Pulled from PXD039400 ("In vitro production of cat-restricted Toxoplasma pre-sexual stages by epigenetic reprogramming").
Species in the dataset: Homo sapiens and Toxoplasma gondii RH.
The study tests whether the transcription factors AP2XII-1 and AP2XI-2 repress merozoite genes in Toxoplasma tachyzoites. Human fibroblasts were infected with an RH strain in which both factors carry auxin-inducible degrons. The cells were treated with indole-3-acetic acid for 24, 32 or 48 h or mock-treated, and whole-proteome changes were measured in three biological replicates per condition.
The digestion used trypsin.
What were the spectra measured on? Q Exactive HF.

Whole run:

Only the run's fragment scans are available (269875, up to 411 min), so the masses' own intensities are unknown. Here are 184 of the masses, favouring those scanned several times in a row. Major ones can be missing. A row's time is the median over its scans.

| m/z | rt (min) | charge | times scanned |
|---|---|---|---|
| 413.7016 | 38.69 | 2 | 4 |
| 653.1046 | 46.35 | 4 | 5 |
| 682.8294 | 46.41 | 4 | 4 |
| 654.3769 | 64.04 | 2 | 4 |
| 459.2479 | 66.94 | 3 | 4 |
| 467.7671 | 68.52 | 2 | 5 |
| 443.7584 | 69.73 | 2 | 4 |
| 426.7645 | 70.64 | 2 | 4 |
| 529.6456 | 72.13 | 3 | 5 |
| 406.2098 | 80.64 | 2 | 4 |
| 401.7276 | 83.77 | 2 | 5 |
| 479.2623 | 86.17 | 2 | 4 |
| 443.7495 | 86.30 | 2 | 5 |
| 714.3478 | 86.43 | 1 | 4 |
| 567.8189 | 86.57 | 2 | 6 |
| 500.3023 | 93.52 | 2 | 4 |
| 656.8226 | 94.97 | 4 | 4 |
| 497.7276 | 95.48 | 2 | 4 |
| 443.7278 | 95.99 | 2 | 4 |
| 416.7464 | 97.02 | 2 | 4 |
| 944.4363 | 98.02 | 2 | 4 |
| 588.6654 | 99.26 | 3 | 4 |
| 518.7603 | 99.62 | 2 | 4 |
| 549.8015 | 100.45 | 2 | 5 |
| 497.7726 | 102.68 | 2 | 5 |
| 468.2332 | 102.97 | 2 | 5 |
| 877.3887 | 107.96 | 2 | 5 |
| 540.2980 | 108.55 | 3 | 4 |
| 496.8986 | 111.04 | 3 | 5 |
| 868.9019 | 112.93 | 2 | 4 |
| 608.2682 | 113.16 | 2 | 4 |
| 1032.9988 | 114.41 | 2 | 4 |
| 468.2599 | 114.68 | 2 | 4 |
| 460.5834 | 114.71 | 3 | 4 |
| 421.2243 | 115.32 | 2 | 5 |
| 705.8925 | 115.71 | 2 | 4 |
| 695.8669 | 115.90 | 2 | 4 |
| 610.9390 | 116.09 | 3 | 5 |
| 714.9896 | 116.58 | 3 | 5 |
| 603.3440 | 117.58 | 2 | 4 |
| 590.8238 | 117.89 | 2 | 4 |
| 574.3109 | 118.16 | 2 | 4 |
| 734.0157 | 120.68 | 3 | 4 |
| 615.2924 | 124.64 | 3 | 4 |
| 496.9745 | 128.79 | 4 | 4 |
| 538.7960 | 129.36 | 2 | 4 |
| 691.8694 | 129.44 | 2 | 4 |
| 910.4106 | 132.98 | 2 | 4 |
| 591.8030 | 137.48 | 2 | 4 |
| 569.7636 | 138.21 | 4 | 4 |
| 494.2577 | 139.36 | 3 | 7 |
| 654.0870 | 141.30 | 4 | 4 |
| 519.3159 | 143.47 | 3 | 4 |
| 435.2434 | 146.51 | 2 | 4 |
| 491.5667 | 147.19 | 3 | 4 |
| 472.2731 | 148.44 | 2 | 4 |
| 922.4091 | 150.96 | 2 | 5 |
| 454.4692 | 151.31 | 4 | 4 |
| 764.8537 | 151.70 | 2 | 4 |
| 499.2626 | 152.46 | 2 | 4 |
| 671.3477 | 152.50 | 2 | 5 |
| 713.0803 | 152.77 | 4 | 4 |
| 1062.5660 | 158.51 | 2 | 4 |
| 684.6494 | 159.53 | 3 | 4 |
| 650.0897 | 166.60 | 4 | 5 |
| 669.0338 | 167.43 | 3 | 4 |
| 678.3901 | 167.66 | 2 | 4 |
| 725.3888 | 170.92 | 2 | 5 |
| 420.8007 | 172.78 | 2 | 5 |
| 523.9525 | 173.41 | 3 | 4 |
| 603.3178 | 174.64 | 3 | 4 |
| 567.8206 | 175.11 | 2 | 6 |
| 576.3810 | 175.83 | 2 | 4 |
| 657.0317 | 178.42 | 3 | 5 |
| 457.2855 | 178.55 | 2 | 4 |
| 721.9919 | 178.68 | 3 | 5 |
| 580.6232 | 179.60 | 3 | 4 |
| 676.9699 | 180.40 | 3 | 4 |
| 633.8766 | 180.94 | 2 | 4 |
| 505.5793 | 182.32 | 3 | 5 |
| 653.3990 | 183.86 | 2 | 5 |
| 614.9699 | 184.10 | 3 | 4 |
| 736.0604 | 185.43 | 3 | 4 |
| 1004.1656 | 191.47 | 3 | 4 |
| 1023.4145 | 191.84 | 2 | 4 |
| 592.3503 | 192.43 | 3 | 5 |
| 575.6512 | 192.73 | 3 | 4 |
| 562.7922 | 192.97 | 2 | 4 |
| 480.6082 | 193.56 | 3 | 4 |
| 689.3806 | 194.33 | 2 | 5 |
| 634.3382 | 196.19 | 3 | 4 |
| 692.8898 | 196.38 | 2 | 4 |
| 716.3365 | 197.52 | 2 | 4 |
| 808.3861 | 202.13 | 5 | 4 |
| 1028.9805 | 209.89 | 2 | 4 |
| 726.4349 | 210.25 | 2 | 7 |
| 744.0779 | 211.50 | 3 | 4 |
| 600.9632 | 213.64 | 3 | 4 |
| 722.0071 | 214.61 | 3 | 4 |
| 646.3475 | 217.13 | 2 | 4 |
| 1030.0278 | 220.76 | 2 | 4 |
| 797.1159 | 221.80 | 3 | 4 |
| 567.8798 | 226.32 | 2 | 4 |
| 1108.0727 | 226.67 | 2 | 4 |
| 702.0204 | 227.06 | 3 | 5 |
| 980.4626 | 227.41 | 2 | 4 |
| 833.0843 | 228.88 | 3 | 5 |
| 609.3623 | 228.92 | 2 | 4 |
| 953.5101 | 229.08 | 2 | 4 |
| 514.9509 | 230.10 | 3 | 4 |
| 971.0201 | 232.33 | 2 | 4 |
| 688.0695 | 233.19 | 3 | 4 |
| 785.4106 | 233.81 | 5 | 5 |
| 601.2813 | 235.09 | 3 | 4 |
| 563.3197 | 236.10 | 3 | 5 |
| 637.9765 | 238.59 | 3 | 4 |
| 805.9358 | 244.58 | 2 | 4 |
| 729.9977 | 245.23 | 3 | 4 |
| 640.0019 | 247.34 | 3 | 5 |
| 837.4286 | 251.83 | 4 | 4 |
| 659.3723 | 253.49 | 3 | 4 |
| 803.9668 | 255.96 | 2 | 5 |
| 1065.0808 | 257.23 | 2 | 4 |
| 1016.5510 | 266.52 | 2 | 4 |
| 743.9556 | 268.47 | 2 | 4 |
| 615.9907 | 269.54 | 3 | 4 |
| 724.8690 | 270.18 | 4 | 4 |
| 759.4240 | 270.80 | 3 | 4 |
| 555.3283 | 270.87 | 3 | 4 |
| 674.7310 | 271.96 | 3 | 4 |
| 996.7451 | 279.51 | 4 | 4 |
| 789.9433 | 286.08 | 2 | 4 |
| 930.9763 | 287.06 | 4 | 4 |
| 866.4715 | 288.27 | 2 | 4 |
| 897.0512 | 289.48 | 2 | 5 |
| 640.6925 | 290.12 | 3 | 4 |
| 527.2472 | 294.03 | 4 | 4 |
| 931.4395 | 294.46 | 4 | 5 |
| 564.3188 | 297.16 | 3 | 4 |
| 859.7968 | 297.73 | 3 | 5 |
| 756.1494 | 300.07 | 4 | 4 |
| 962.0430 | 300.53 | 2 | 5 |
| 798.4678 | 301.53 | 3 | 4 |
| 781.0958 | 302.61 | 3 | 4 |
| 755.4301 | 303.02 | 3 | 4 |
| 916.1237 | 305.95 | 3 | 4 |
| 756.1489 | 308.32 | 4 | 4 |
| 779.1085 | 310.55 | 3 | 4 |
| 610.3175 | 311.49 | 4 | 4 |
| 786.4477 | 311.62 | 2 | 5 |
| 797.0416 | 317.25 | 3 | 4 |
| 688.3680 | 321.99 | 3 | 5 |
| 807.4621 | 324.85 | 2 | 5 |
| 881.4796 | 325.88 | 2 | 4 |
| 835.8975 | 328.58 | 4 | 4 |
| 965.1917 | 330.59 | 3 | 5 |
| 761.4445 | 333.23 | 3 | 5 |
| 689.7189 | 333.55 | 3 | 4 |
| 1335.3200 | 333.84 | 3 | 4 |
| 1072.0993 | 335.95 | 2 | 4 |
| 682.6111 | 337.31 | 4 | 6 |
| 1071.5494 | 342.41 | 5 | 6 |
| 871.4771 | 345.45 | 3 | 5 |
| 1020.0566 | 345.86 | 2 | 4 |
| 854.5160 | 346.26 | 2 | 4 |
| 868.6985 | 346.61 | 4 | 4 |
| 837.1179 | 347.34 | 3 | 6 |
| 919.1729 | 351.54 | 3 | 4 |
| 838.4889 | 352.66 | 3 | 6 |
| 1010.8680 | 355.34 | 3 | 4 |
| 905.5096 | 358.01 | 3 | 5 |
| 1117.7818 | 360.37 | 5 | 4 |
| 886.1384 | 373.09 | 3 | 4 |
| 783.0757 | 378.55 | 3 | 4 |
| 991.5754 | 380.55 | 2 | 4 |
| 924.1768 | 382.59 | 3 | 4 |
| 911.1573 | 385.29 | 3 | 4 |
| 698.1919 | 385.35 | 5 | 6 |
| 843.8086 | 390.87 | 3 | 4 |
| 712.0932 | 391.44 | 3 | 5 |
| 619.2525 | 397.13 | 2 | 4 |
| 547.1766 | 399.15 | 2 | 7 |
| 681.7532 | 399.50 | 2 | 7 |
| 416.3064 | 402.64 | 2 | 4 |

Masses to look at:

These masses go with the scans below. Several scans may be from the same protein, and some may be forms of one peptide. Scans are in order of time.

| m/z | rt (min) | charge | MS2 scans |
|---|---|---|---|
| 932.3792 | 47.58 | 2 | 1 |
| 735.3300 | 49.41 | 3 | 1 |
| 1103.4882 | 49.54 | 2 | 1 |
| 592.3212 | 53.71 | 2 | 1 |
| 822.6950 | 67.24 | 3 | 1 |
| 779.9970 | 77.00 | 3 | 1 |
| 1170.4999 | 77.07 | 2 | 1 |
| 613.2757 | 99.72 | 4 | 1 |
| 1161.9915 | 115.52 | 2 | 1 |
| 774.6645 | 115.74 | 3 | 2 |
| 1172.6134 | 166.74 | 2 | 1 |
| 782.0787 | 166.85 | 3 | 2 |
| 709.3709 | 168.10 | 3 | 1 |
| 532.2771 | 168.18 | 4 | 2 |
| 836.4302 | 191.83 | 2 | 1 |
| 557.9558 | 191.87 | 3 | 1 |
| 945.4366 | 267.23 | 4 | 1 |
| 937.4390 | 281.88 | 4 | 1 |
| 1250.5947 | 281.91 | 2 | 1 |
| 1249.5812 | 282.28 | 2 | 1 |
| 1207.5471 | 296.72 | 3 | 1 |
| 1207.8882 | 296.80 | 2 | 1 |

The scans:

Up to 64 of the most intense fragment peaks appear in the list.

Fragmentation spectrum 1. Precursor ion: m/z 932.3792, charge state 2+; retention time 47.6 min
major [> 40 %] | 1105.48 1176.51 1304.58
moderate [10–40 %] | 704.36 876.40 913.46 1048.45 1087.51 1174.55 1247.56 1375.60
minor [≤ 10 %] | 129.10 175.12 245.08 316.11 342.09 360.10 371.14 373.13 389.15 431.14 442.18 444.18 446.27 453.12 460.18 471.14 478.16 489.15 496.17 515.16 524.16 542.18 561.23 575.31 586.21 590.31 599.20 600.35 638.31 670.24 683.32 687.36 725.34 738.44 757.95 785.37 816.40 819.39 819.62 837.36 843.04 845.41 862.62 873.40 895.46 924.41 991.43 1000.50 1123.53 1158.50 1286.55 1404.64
Peak identities:
  175.12 y1
  446.27 y4
  575.31 y5
  704.36 y6
  819.39 y7
  876.40 y8
  991.43 y9
  1048.45 y10
  1105.48 y11
  1176.51 y12
  1247.56 y13
  1304.58 y14
  1375.60 y15
  245.08 b2
  360.10 b3
  489.15 b4
  1158.50 y12-H2O
  1286.55 y14-H2O
  342.09 b3-H2O
  471.14 b4-H2O
  542.18 b5-H2O
  599.20 b6-H2O
  670.24 b7-H2O
  316.11 DEA internal
  373.13 DEAG internal
  431.14 DDEA internal
Candidate peptides:
1. EDDEAGAAGGDGDEETGLR	very high
From: Eukaryotic translation initiation factor 3 subunit G (BN1205_013280, A0A0F7UU07, Toxoplasma gondii)

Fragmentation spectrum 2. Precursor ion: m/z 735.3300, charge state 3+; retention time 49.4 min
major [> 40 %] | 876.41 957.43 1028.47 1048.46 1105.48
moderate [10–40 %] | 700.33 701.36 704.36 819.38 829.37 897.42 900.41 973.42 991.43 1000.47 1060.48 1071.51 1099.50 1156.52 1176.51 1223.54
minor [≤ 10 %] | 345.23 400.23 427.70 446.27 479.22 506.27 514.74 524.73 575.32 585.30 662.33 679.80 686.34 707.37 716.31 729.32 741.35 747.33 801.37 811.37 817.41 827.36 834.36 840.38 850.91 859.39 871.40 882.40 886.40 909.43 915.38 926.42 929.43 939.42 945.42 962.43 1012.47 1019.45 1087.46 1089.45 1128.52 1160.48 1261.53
Compared with scan 1, the neutral mass is about 340.22 Da heavier. Shared peaks include that scan's y5, y6, y7, y8, y9, y10, y11 and y12. Moved by the same mass: that scan's b2 to 585.30 (b5 here), b3 to 700.33 (b6 here), b4 to 829.37 (b7 here).
Peak identities:
  345.23 y3
  446.27 y4
  575.32 y5
  704.36 y6
  819.38 y7
  876.41 y8
  991.43 y9
  1048.46 y10
  524.73 y10^2+
  1105.48 y11
  1176.51 y12
  585.30 b5
  700.33 b6
  829.37 b7
  900.41 b8
  957.43 b9
  479.22 b9^2+
  1028.47 b10
  514.74 b10^2+
  1099.50 b11
  1156.52 b12
  801.37 y7-H2O
  859.39 y8-NH3
  973.42 y9-H2O
  1087.46 y11-H2O
  679.80 y15-NH3^2+
  811.37 b7-H2O
  882.40 b8-H2O
  939.42 b9-H2O
  929.43 a9
  1000.47 a10
  1071.51 a11
  1128.52 a12
  729.32 prec-H2O^3+
Candidate peptides:
1. ALREDDEAGAAGGDGDEETGLR	very high
From: Eukaryotic translation initiation factor 3 subunit G (BN1205_013280, A0A0F7UU07, Toxoplasma gondii)

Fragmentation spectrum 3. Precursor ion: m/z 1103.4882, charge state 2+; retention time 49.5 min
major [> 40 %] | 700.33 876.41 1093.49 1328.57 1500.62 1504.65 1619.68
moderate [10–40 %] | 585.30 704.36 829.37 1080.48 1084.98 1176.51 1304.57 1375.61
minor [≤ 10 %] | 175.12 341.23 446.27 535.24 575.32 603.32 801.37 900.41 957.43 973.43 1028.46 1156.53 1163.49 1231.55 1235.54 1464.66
Peak identities:
  175.12 y1
  446.27 y4
  575.32 y5
  704.36 y6
  876.41 y8
  1176.51 y12
  1304.57 y14
  1375.61 y15
  1504.65 y16
  1619.68 y17
  341.23 b3
  585.30 b5
  700.33 b6
  829.37 b7
  900.41 b8
  957.43 b9
  1028.46 b10
  1156.53 b12
  1328.57 b14
  1500.62 b16
  801.37 y7-H2O
  973.43 y9-H2O
  1093.49 prec-H2O^2+
Candidate peptides:
1. ALREDDEAGAAGGDGDEETGLR at M+2	very high
From: Eukaryotic translation initiation factor 3 subunit G (BN1205_013280, A0A0F7UU07, Toxoplasma gondii)

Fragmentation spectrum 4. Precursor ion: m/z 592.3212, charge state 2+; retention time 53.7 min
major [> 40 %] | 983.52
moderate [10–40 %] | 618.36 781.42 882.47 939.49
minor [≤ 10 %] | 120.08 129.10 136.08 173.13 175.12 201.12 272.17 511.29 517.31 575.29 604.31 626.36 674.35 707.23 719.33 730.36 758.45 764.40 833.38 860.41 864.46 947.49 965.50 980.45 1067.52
Peak identities:
  175.12 y1
  517.31 y4
  618.36 y5
  781.42 y6
  882.47 y7
  983.52 y8
  201.12 b2
  764.40 y6-NH3
  864.46 y7-H2O
  173.13 a2
  136.08 imm. Y
Candidate peptides:
1. TVTTYTQTLR	very high
From: Eukaryotic translation initiation factor 3 subunit G (BN1205_013280, A0A0F7UU07, Toxoplasma gondii)
Probable second peptide in the scan: AMFNDNSEVR, 2+, precursor 591.77. Ions: y5 604.31, y6 719.33, y7 833.38, y8 980.45

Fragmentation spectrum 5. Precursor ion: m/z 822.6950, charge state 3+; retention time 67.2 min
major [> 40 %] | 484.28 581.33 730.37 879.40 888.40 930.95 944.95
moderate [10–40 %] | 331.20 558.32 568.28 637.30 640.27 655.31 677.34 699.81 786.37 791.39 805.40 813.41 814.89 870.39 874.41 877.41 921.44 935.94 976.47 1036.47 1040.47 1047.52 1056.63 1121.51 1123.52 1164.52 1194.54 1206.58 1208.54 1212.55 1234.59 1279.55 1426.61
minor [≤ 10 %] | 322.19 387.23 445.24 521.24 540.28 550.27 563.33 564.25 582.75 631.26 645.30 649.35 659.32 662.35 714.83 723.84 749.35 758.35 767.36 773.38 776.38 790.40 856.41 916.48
Peak identities:
  331.20 y3
  445.24 y4
  558.32 y5
  730.37 y7
  877.41 y8
  1040.47 y9
  662.35 b5
  791.39 b6
  1164.52 b9
  582.75 b9^2+
  1279.55 b10
  640.27 b10^2+
  1426.61 b11
  813.41 y8-CH4SO
  976.47 y9-CH4SO
  773.38 b6-H2O
  631.26 b10-H2O^2+
Candidate peptides:
1. KFKEEEEEDDFYM(+15.99)GDLNPSK	very high
From: Eukaryotic translation initiation factor 3 subunit G (BN1205_013280, A0A0F7UU07, Toxoplasma gondii)

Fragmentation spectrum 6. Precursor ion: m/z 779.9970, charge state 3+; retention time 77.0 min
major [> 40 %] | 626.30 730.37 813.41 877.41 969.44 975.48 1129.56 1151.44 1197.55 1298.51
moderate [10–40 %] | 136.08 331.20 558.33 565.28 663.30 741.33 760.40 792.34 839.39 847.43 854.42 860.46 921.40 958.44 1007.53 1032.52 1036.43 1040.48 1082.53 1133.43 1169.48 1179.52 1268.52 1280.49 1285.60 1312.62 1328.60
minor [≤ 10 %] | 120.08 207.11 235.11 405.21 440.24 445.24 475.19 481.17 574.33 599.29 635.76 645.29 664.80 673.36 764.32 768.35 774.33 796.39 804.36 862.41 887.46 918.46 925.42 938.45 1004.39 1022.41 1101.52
Against scan 5, the neutral mass is about 128.09 Da lighter. The peaks in common include that scan's y3, y4, y5, y7, y8 and y9. Shifted by that mass: that scan's b6 to 663.30 (b5 here), b9 to 1036.43 (b8 here), b10 to 1151.44 (b9 here), b11 to 1298.51 (b10 here).
Peak identities:
  331.20 y3
  445.24 y4
  558.33 y5
  673.36 y6
  730.37 y7
  877.41 y8
  1040.48 y9
  405.21 b3
  663.30 b5
  792.34 b6
  921.40 b7
  1036.43 b8
  1151.44 b9
  1298.51 b10
  1004.39 b16^2+
  813.41 y8-CH4SO
  645.29 b5-H2O
  1133.43 b9-H2O
  1280.49 b10-H2O
  120.08 imm. F
  136.08 imm. Y
Candidate peptides:
1. FKEEEEEDDFYM(+15.99)GDLNPSK	very high
From: Eukaryotic translation initiation factor 3 subunit G (BN1205_013280, A0A0F7UU07, Toxoplasma gondii)

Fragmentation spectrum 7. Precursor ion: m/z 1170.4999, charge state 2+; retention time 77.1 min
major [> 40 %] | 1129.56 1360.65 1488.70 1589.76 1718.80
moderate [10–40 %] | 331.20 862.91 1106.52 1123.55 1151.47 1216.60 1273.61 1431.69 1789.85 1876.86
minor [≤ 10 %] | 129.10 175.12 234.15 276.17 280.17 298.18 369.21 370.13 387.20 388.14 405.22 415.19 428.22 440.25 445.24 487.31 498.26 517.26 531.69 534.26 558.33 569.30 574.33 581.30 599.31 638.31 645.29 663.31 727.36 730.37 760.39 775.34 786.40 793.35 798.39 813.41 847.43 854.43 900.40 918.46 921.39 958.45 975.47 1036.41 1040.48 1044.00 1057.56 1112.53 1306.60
Peak identities:
  234.15 y2
  331.20 y3
  445.24 y4
  558.33 y5
  730.37 y7
  1040.48 y9
  276.17 b2
  405.22 b3
  534.26 b4
  663.31 b5
  921.39 b7
  1036.41 b8
  129.10 y1-H2O
  428.22 y4-NH3
  813.41 y8-CH4SO
  1123.55 y10-CH4SO
  387.20 b3-H2O
  645.29 b5-H2O
Candidate peptides:
1. FKEEEEEDDFYM(+15.99)GDLNPSK at M+2	high
From: Eukaryotic translation initiation factor 3 subunit G (BN1205_013280, A0A0F7UU07, Toxoplasma gondii)

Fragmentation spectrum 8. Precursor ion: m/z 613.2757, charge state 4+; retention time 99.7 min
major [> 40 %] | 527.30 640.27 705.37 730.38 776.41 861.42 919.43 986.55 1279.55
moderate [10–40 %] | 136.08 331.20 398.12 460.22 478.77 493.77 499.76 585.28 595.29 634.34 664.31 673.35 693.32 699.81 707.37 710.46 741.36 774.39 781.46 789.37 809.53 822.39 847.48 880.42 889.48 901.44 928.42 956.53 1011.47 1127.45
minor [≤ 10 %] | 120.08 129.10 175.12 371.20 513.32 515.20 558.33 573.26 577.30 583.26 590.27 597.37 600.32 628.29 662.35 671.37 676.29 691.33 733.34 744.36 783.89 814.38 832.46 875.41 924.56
Compared with scan 5, this peptide measures about 15.99 Da lighter. Recurring here: scan 5's b5, b10^2+, y3, y5 and y7. Moved by the same mass: scan 5's y8 to 861.42.
Peak identities:
  331.20 y3
  558.33 y5
  673.35 y6
  730.38 y7
  861.42 y8
  662.35 b5
  640.27 b10^2+
  129.10 y1-H2O
  120.08 imm. F
  136.08 imm. Y
Candidate peptides:
1. KFKEEEEEDDFYMGDLNPSK	high
From: Eukaryotic translation initiation factor 3 subunit G (BN1205_013280, A0A0F7UU07, Toxoplasma gondii)

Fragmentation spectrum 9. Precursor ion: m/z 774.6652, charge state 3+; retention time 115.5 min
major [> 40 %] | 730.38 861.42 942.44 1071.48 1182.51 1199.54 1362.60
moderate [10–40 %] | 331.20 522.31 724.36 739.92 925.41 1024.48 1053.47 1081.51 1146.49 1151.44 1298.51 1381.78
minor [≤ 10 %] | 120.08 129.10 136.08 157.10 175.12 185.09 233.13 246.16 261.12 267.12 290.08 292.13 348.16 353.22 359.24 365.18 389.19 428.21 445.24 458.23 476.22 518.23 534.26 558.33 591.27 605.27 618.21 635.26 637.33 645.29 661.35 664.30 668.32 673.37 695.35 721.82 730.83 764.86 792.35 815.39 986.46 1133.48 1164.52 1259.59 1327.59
Relative to scan 6, the neutral mass is about 16.00 Da lighter. The peaks in common include scan 6's b6, b9, b10, y3, y4, y5 and y7. Moved by the same mass: scan 6's y8 to 861.42, y9 to 1024.48.
Peak identities:
  331.20 y3
  445.24 y4
  558.33 y5
  730.38 y7
  861.42 y8
  1024.48 y9
  534.26 b4
  792.35 b6
  1151.44 b9
  1298.51 b10
  129.10 y1-H2O
  157.10 y3-H2O^2+
  428.21 y4-NH3
  645.29 b5-H2O
  120.08 imm. F
  136.08 imm. Y
Candidate peptides:
1. FKEEEEEDDFYMGDLNPSK	very high
From: Eukaryotic translation initiation factor 3 subunit G (BN1205_013280, A0A0F7UU07, Toxoplasma gondii)

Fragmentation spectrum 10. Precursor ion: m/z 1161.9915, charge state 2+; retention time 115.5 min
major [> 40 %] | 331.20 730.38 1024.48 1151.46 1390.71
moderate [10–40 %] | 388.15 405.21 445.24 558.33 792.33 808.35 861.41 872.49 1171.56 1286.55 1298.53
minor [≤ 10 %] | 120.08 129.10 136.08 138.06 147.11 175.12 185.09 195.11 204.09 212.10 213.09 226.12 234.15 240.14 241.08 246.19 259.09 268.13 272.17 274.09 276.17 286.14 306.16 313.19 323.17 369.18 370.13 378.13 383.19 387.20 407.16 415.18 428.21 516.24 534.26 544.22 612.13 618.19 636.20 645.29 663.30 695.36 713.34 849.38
Peak identities:
  147.11 y1
  234.15 y2
  331.20 y3
  445.24 y4
  558.33 y5
  730.38 y7
  861.41 y8
  1024.48 y9
  1171.56 y10
  1286.55 y11
  276.17 b2
  405.21 b3
  534.26 b4
  663.30 b5
  792.33 b6
  1151.46 b9
  1298.53 b10
  129.10 y1-H2O
  313.19 y3-H2O
  428.21 y4-NH3
  713.34 y7-NH3
  387.20 b3-H2O
  516.24 b4-H2O
  645.29 b5-H2O
  185.09 PS internal
  212.10 NP internal
  241.08 EE-H2O internal
  259.09 EE internal
  286.14 GDL internal
  378.13 DDF internal
  120.08 imm. F
  136.08 imm. Y
Candidate peptides:
1. FKEEEEEDDFYMGDLNPSK at M+1	very high
From: Eukaryotic translation initiation factor 3 subunit G (BN1205_013280, A0A0F7UU07, Toxoplasma gondii)

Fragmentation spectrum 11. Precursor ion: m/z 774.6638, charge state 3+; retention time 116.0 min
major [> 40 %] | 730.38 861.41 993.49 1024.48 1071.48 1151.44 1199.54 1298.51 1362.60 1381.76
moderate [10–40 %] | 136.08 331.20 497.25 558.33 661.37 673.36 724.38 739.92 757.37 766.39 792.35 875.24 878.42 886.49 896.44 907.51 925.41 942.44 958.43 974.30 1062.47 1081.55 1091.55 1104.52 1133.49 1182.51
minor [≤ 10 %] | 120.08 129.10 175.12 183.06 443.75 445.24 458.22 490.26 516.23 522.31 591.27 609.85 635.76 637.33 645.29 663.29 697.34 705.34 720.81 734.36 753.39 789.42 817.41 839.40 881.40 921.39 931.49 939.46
Same precursor as scan 9. Shared peaks include that scan's b9, b10, y3, y4, y5, y7, y8 and y9.
Peak identities:
  331.20 y3
  445.24 y4
  558.33 y5
  673.36 y6
  730.38 y7
  861.41 y8
  1024.48 y9
  663.29 b5
  792.35 b6
  921.39 b7
  1151.44 b9
  1298.51 b10
  129.10 y1-H2O
  645.29 b5-H2O
  516.23 KEEE internal
  120.08 imm. F
  136.08 imm. Y
Candidate peptides:
1. FKEEEEEDDFYMGDLNPSK	very high
From: Eukaryotic translation initiation factor 3 subunit G (BN1205_013280, A0A0F7UU07, Toxoplasma gondii)

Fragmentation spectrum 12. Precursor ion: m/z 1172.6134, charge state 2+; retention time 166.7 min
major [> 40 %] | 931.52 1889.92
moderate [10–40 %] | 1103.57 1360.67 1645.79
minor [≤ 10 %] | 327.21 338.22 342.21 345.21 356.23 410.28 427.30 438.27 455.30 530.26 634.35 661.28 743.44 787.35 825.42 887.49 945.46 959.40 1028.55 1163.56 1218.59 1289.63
Peak identities:
  634.35 y6
  931.52 y9
  1103.57 y11
  1218.59 y12
  1289.63 y13
  1360.67 y14
  1645.79 y17
  1889.92 y19
  945.46 y19^2+
  356.23 b3
  455.30 b4
  1028.55 y10-H2O
  338.22 b3-H2O
  438.27 b4-NH3
  427.30 a4
  530.26 PFGLD internal
Candidate peptides:
1. KNIVPFGLDAADGDPSLSATTVR	high
From: Eukaryotic translation initiation factor 3 subunit G (BN1205_013280, A0A0F7UU07, Toxoplasma gondii)

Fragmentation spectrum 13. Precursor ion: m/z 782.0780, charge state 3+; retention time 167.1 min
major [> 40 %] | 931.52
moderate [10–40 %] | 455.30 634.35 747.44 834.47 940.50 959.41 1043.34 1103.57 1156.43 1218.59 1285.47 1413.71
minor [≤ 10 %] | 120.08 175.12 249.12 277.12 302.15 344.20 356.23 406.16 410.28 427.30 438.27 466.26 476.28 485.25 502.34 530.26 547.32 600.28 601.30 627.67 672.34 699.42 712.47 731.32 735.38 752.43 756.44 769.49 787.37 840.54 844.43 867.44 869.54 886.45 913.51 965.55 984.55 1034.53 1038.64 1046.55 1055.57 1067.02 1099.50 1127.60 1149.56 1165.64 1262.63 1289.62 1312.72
Same neutral mass as scan 12, in a different charge state and at about the same time. Shared peaks include that scan's b3, b4, y6, y9, y11 and y12.
Peak identities:
  175.12 y1
  476.28 y4
  547.32 y5
  634.35 y6
  747.44 y7
  834.47 y8
  931.52 y9
  466.26 y9^2+
  1046.55 y10
  1103.57 y11
  1218.59 y12
  356.23 b3
  455.30 b4
  699.42 b6
  756.44 b7
  984.55 b9
  1413.71 b14
  913.51 y9-H2O
  601.30 y12-NH3^2+
  438.27 b4-NH3
  427.30 a4
  302.15 PFG internal
  344.20 VPF internal
  530.26 PFGLD internal
  120.08 imm. F
Candidate peptides:
1. KNIVPFGLDAADGDPSLSATTVR	very high
From: Eukaryotic translation initiation factor 3 subunit G (BN1205_013280, A0A0F7UU07, Toxoplasma gondii)

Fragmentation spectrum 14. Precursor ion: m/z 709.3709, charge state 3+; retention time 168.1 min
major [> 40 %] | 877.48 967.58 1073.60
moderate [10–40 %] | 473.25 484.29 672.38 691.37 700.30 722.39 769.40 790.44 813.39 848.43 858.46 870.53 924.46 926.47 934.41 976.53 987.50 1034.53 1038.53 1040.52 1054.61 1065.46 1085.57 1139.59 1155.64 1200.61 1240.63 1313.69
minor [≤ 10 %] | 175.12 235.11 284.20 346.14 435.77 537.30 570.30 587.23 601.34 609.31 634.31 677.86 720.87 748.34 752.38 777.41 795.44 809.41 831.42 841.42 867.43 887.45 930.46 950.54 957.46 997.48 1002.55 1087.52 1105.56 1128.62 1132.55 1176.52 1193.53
Peak identities:
  175.12 y1
  473.25 y4
  601.34 y5
  672.38 y6
  858.46 y7
  987.50 y8
  1200.61 y10
  1313.69 y11
  587.23 b5
  700.30 b6
  813.39 b7
  926.47 b8
  1040.52 b9
  1139.59 b10
  570.30 b10^2+
  841.42 y7-NH3
  867.43 b15-NH3^2+
Candidate peptides:
1. HGYDNLLLNVEWAKPSNR	high
From: Eukaryotic translation initiation factor 3 subunit G (BN1205_013280, A0A0F7UU07, Toxoplasma gondii)

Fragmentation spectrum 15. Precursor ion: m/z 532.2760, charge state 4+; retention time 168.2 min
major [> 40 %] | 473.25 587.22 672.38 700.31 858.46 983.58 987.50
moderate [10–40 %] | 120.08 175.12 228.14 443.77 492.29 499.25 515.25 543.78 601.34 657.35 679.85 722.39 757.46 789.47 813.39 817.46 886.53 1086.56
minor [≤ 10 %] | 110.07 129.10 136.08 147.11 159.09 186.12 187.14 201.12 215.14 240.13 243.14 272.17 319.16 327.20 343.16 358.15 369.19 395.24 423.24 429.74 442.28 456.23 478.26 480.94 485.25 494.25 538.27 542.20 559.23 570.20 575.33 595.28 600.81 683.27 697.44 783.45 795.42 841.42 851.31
Same neutral mass as scan 14, at another charge and at about the same time. Shared peaks include that scan's b6, b7, y1, y4, y5, y6, y7 and y8.
Peak identities:
  175.12 y1
  473.25 y4
  601.34 y5
  672.38 y6
  858.46 y7
  429.74 y7^2+
  987.50 y8
  494.25 y8^2+
  1086.56 y9
  543.78 y9^2+
  600.81 y10^2+
  657.35 y11^2+
  358.15 b3
  587.22 b5
  700.31 b6
  813.39 b7
  841.42 y7-NH3
  485.25 y8-H2O^2+
  570.20 b5-NH3
  683.27 b6-NH3
  559.23 a5
  228.14 NL internal
  327.20 LNV internal
  343.16 DNL internal
  110.07 imm. H
  136.08 imm. Y
  159.09 imm. W
Candidate peptides:
1. HGYDNLLLNVEWAKPSNR	very high
From: Eukaryotic translation initiation factor 3 subunit G (BN1205_013280, A0A0F7UU07, Toxoplasma gondii)
Probable second peptide in the scan: LEGSLLPPPHIPGIR, 3+, precursor 532.65. Ions: b2 243.14, y4 442.28, y7 789.47, y8 886.53, y9 983.58

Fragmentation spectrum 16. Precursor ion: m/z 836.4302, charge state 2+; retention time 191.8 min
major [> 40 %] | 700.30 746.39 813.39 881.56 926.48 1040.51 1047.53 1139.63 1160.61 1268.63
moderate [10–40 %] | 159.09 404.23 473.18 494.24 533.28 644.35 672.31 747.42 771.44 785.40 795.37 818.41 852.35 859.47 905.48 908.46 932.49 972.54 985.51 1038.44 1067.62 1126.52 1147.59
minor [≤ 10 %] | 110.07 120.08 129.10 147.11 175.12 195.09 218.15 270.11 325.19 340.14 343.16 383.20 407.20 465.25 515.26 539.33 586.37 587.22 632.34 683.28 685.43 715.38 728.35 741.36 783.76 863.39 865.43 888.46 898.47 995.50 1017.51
Against scan 15, this peptide measures about 454.23 Da lighter. Recurring here: that scan's b5, b6 and b7. Moved by the same mass: scan 15's y5 to 147.11 (y1 here), y6 to 218.15 (y2 here), y7 to 404.23 (y3 here), y8 to 533.28 (y4 here), y9 to 632.34 (y5 here).
Peak identities:
  147.11 y1
  218.15 y2
  404.23 y3
  533.28 y4
  632.34 y5
  746.39 y6
  859.47 y7
  972.54 y8
  195.09 b2
  473.18 b4
  587.22 b5
  700.30 b6
  813.39 b7
  407.20 b7^2+
  926.48 b8
  1040.51 b9
  1268.63 b11
  129.10 y1-H2O
  515.26 y4-H2O
  1067.62 y9-H2O
  340.14 b3-H2O
  683.28 b6-NH3
  795.37 b7-H2O
  908.46 b8-H2O
  672.31 a6
  785.40 a7
  343.16 DNL internal
  110.07 imm. H
  159.09 imm. W
Candidate peptides:
1. HGYDNLLLNVEWAK	very high
From: Eukaryotic translation initiation factor 3 subunit G (BN1205_013280, A0A0F7UU07, Toxoplasma gondii)

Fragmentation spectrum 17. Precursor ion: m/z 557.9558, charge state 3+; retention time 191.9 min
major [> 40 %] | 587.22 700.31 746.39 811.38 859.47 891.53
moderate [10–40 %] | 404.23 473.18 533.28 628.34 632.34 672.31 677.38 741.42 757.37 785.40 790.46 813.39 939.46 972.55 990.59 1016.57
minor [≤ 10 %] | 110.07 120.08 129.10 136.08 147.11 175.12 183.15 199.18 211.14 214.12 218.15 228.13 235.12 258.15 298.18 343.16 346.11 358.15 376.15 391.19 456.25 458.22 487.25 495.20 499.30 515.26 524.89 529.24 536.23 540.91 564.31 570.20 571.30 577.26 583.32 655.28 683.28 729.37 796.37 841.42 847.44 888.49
Same neutral mass as scan 16, in a different charge state and at about the same time. Shared peaks include that scan's y1, y2, y3, y4, y5, y6, y7 and y8.
Peak identities:
  147.11 y1
  218.15 y2
  404.23 y3
  533.28 y4
  632.34 y5
  746.39 y6
  859.47 y7
  972.55 y8
  358.15 b3
  473.18 b4
  587.22 b5
  700.31 b6
  813.39 b7
  129.10 y1-H2O
  515.26 y4-H2O
  570.20 b5-NH3
  683.28 b6-NH3
  672.31 a6
  785.40 a7
  214.12 NV internal
  228.13 NL internal
  343.16 DNL internal
  456.25 DNLL internal
  529.24 NVEW internal
  110.07 imm. H
  136.08 imm. Y
Candidate peptides:
1. HGYDNLLLNVEWAK	very high
From: Eukaryotic translation initiation factor 3 subunit G (BN1205_013280, A0A0F7UU07, Toxoplasma gondii)

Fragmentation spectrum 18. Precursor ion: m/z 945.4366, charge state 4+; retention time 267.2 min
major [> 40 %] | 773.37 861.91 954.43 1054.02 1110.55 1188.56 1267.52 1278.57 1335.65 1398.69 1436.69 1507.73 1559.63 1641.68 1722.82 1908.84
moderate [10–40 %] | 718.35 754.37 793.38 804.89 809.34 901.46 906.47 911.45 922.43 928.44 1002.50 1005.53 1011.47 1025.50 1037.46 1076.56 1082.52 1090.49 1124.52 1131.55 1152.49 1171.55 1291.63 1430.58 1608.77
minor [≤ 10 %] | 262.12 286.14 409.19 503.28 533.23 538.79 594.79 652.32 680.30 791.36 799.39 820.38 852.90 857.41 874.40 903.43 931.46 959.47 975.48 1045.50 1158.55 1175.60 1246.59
Peak identities:
  773.37 y7
  901.46 y8
  1002.50 y9
  1131.55 y10
  1335.65 y12
  1436.69 y13
  1507.73 y14
  754.37 y14^2+
  1608.77 y15
  804.89 y15^2+
  1722.82 y16
  861.91 y16^2+
  911.45 y17^2+
  1025.50 y19^2+
  1054.02 y20^2+
  1110.55 y21^2+
  533.23 b4
  680.30 b5
  809.34 b6
  922.43 b7
  1037.46 b8
  1152.49 b9
  1267.52 b10
  1430.58 b11
  1559.63 b12
  852.90 y16-H2O^2+
  959.47 y18-NH3^2+
  1045.50 y20-NH3^2+
  286.14 LGD internal
Candidate peptides:
1. KW(+31.99)ADFELDDDYELGDLVNTATGFETKPDEEGVK	high
From: Eukaryotic translation initiation factor 3 subunit G (BN1205_013280, A0A0F7UU07, Toxoplasma gondii)

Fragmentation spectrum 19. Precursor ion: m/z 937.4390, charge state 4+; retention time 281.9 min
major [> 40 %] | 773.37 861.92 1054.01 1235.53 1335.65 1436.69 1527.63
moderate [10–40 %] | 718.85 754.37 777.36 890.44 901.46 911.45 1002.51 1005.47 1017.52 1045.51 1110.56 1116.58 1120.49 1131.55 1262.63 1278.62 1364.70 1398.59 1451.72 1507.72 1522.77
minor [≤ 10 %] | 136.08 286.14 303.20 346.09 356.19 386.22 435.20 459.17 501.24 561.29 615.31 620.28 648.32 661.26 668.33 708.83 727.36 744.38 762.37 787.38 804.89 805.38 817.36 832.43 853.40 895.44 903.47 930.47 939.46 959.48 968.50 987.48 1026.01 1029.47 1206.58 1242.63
Against scan 18, this peptide measures about 31.99 Da lighter. Shared peaks include scan 18's y13, y14, y14^2+, y15^2+, y16^2+, y17^2+, y20^2+ and y21^2+. Moved by the same mass: that scan's b4 to 501.24, b5 to 648.32, b6 to 777.36, b7 to 890.44, b8 to 1005.47.
Peak identities:
  303.20 y3
  561.29 y5
  773.37 y7
  901.46 y8
  1002.51 y9
  1131.55 y10
  1278.62 y11
  1335.65 y12
  668.33 y12^2+
  1436.69 y13
  718.85 y13^2+
  1507.72 y14
  754.37 y14^2+
  804.89 y15^2+
  861.92 y16^2+
  911.45 y17^2+
  1054.01 y20^2+
  1110.56 y21^2+
  386.22 b3
  501.24 b4
  648.32 b5
  777.36 b6
  890.44 b7
  1005.47 b8
  1120.49 b9
  1235.53 b10
  1398.59 b11
  1527.63 b12
  853.40 y16-NH3^2+
  959.48 y18-NH3^2+
  1045.51 y20-NH3^2+
  286.14 LGD internal
  346.09 DDD internal
  459.17 LDDD internal
  136.08 imm. Y
Candidate peptides:
1. KWADFELDDDYELGDLVNTATGFETKPDEEGVK	very high
From: Eukaryotic translation initiation factor 3 subunit G (BN1205_013280, A0A0F7UU07, Toxoplasma gondii)

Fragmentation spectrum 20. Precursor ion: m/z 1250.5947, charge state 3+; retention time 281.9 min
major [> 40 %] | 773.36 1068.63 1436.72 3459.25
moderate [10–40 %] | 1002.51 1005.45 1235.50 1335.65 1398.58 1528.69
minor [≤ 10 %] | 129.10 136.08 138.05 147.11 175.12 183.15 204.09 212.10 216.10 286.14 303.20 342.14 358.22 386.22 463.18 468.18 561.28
Peak identities:
  147.11 y1
  303.20 y3
  561.28 y5
  773.36 y7
  1002.51 y9
  1335.65 y12
  1436.72 y13
  386.22 b3
  1005.45 b8
  1235.50 b10
  1398.58 b11
  129.10 y1-H2O
  358.22 a3
  216.10 NT internal
  286.14 LGD internal
  136.08 imm. Y
Candidate peptides:
1. KWADFELDDDYELGDLVNTATGFETKPDEEGVK at M+3	high
2. KWADFELDDDYELGDLVN(+0.98)TATGFETKPDEEGVK at M+2	very low
From: Eukaryotic translation initiation factor 3 subunit G (BN1205_013280, A0A0F7UU07, Toxoplasma gondii)

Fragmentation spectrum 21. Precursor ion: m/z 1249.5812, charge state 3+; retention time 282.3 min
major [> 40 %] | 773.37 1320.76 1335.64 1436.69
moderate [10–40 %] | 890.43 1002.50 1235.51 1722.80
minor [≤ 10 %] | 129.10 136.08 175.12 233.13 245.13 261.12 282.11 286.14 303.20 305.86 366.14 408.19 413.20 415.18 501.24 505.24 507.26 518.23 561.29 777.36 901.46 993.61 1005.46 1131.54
Same neutral mass as scan 19, at another charge and at about the same time. Shared peaks include that scan's y3, y5, y7, y8, y9, y10, y12 and y13.
Peak identities:
  303.20 y3
  561.29 y5
  773.37 y7
  901.46 y8
  1002.50 y9
  1131.54 y10
  1335.64 y12
  1436.69 y13
  1722.80 y16
  501.24 b4
  777.36 b6
  890.43 b7
  1005.46 b8
  1235.51 b10
  129.10 y1-H2O
  286.14 LGD internal
  415.18 ELGD internal
  136.08 imm. Y
Candidate peptides:
1. KWADFELDDDYELGDLVNTATGFETKPDEEGVK	high
From: Eukaryotic translation initiation factor 3 subunit G (BN1205_013280, A0A0F7UU07, Toxoplasma gondii)

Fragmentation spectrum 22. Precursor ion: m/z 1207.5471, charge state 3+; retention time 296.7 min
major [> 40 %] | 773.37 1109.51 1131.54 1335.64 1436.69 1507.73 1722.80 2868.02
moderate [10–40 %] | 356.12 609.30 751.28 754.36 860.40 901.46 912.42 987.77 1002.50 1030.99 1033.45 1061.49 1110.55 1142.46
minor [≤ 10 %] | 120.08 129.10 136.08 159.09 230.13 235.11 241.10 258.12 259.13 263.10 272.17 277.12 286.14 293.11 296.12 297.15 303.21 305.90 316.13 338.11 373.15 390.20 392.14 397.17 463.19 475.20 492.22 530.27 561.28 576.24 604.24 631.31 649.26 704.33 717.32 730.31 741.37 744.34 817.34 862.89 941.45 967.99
Peak identities:
  303.21 y3
  561.28 y5
  773.37 y7
  901.46 y8
  1002.50 y9
  1131.54 y10
  1335.64 y12
  1436.69 y13
  1507.73 y14
  754.36 y14^2+
  1722.80 y16
  967.99 y18^2+
  1110.55 y21^2+
  258.12 b2
  373.15 b3
  649.26 b5
  129.10 y1-H2O
  631.31 y11-NH3^2+
  744.34 b6-H2O
  230.13 a2
  235.11 DF-CO internal
  263.10 DF internal
  277.12 FE internal
  286.14 LGD internal
  293.11 YE internal
  390.20 FEL internal
  392.14 DFE internal
  463.19 ADFE internal
  120.08 imm. F
  136.08 imm. Y
  159.09 imm. W
Candidate peptides:
1. WADFELDDDYELGDLVNTATGFETKPDEEGVK at M+2	high
From: Eukaryotic translation initiation factor 3 subunit G (BN1205_013280, A0A0F7UU07, Toxoplasma gondii)

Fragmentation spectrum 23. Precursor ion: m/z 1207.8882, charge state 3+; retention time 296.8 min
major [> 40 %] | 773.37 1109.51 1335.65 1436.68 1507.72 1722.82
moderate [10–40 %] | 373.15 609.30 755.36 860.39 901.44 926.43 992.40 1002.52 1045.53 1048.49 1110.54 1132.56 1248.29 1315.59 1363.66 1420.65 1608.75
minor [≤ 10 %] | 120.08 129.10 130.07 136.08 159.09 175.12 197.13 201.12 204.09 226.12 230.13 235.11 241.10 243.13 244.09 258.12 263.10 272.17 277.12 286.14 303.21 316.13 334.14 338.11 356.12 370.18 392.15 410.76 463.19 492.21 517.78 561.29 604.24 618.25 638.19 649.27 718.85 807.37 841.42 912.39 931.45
Peak identities:
  303.21 y3
  561.29 y5
  773.37 y7
  1002.52 y9
  1335.65 y12
  1436.68 y13
  718.85 y13^2+
  1507.72 y14
  1608.75 y15
  1722.82 y16
  1110.54 y21^2+
  258.12 b2
  373.15 b3
  649.27 b5
  992.40 b8
  129.10 y1-H2O
  755.36 y7-H2O
  1420.65 y26-NH3^2+
  230.13 a2
  235.11 DF-CO internal
  243.13 EL internal
  263.10 DF internal
  277.12 FE internal
  286.14 LGD internal
  334.14 ADF internal
  392.15 DFE internal
  120.08 imm. F
  136.08 imm. Y
  159.09 imm. W
Candidate peptides:
1. WADFELDDDYELGDLVNTATGFETKPDEEGVK at M+3	high
From: Eukaryotic translation initiation factor 3 subunit G (BN1205_013280, A0A0F7UU07, Toxoplasma gondii)

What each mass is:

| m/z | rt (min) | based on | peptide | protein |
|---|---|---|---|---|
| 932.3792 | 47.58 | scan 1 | EDDEAGAAGGDGDEETGLR | Eukaryotic translation initiation factor 3 subunit G (A0A0F7UU07) |
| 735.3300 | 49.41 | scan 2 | ALREDDEAGAAGGDGDEETGLR | Eukaryotic translation initiation factor 3 subunit G (A0A0F7UU07) |
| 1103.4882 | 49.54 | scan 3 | ALREDDEAGAAGGDGDEETGLR at M+2 | Eukaryotic translation initiation factor 3 subunit G (A0A0F7UU07) |
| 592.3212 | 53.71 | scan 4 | TVTTYTQTLR | Eukaryotic translation initiation factor 3 subunit G (A0A0F7UU07) |
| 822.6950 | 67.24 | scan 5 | KFKEEEEEDDFYM(+15.99)GDLNPSK | Eukaryotic translation initiation factor 3 subunit G (A0A0F7UU07) |
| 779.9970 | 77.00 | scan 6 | FKEEEEEDDFYM(+15.99)GDLNPSK | Eukaryotic translation initiation factor 3 subunit G (A0A0F7UU07) |
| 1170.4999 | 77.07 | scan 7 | FKEEEEEDDFYM(+15.99)GDLNPSK at M+2 | Eukaryotic translation initiation factor 3 subunit G (A0A0F7UU07) |
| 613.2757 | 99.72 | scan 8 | KFKEEEEEDDFYMGDLNPSK | Eukaryotic translation initiation factor 3 subunit G (A0A0F7UU07) |
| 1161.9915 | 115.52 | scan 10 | FKEEEEEDDFYMGDLNPSK at M+1 | Eukaryotic translation initiation factor 3 subunit G (A0A0F7UU07) |
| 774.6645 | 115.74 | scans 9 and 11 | FKEEEEEDDFYMGDLNPSK | Eukaryotic translation initiation factor 3 subunit G (A0A0F7UU07) |
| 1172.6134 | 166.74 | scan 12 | KNIVPFGLDAADGDPSLSATTVR | Eukaryotic translation initiation factor 3 subunit G (A0A0F7UU07) |
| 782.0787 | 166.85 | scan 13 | KNIVPFGLDAADGDPSLSATTVR | Eukaryotic translation initiation factor 3 subunit G (A0A0F7UU07) |
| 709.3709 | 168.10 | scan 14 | HGYDNLLLNVEWAKPSNR | Eukaryotic translation initiation factor 3 subunit G (A0A0F7UU07) |
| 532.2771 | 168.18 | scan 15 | HGYDNLLLNVEWAKPSNR | Eukaryotic translation initiation factor 3 subunit G (A0A0F7UU07) |
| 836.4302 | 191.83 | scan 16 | HGYDNLLLNVEWAK | Eukaryotic translation initiation factor 3 subunit G (A0A0F7UU07) |
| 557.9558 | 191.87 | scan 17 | HGYDNLLLNVEWAK | Eukaryotic translation initiation factor 3 subunit G (A0A0F7UU07) |
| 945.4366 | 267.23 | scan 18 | KW(+31.99)ADFELDDDYELGDLVNTATGFETKPDEEGVK | Eukaryotic translation initiation factor 3 subunit G (A0A0F7UU07) |
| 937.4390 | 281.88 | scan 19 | KWADFELDDDYELGDLVNTATGFETKPDEEGVK | Eukaryotic translation initiation factor 3 subunit G (A0A0F7UU07) |
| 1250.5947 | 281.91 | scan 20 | KWADFELDDDYELGDLVNTATGFETKPDEEGVK at M+3 | Eukaryotic translation initiation factor 3 subunit G (A0A0F7UU07) |
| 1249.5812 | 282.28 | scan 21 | KWADFELDDDYELGDLVNTATGFETKPDEEGVK | Eukaryotic translation initiation factor 3 subunit G (A0A0F7UU07) |
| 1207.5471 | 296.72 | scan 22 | WADFELDDDYELGDLVNTATGFETKPDEEGVK at M+2 | Eukaryotic translation initiation factor 3 subunit G (A0A0F7UU07) |
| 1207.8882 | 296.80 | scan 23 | WADFELDDDYELGDLVNTATGFETKPDEEGVK at M+3 | Eukaryotic translation initiation factor 3 subunit G (A0A0F7UU07) |

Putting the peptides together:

- Scans 1, 2, 3, 4, 5, 6, 7, 8, 9, 10, 11, 12, 13, 14, 15, 16, 17, 18, 19, 20, 21, 22 and 23: 10 peptides of Eukaryotic translation initiation factor 3 subunit G (BN1205_013280, A0A0F7UU07, Toxoplasma gondii). These scans cover residues 6-48, 75-97, 114-133, 144-165 and 258-275 of its 277 residues.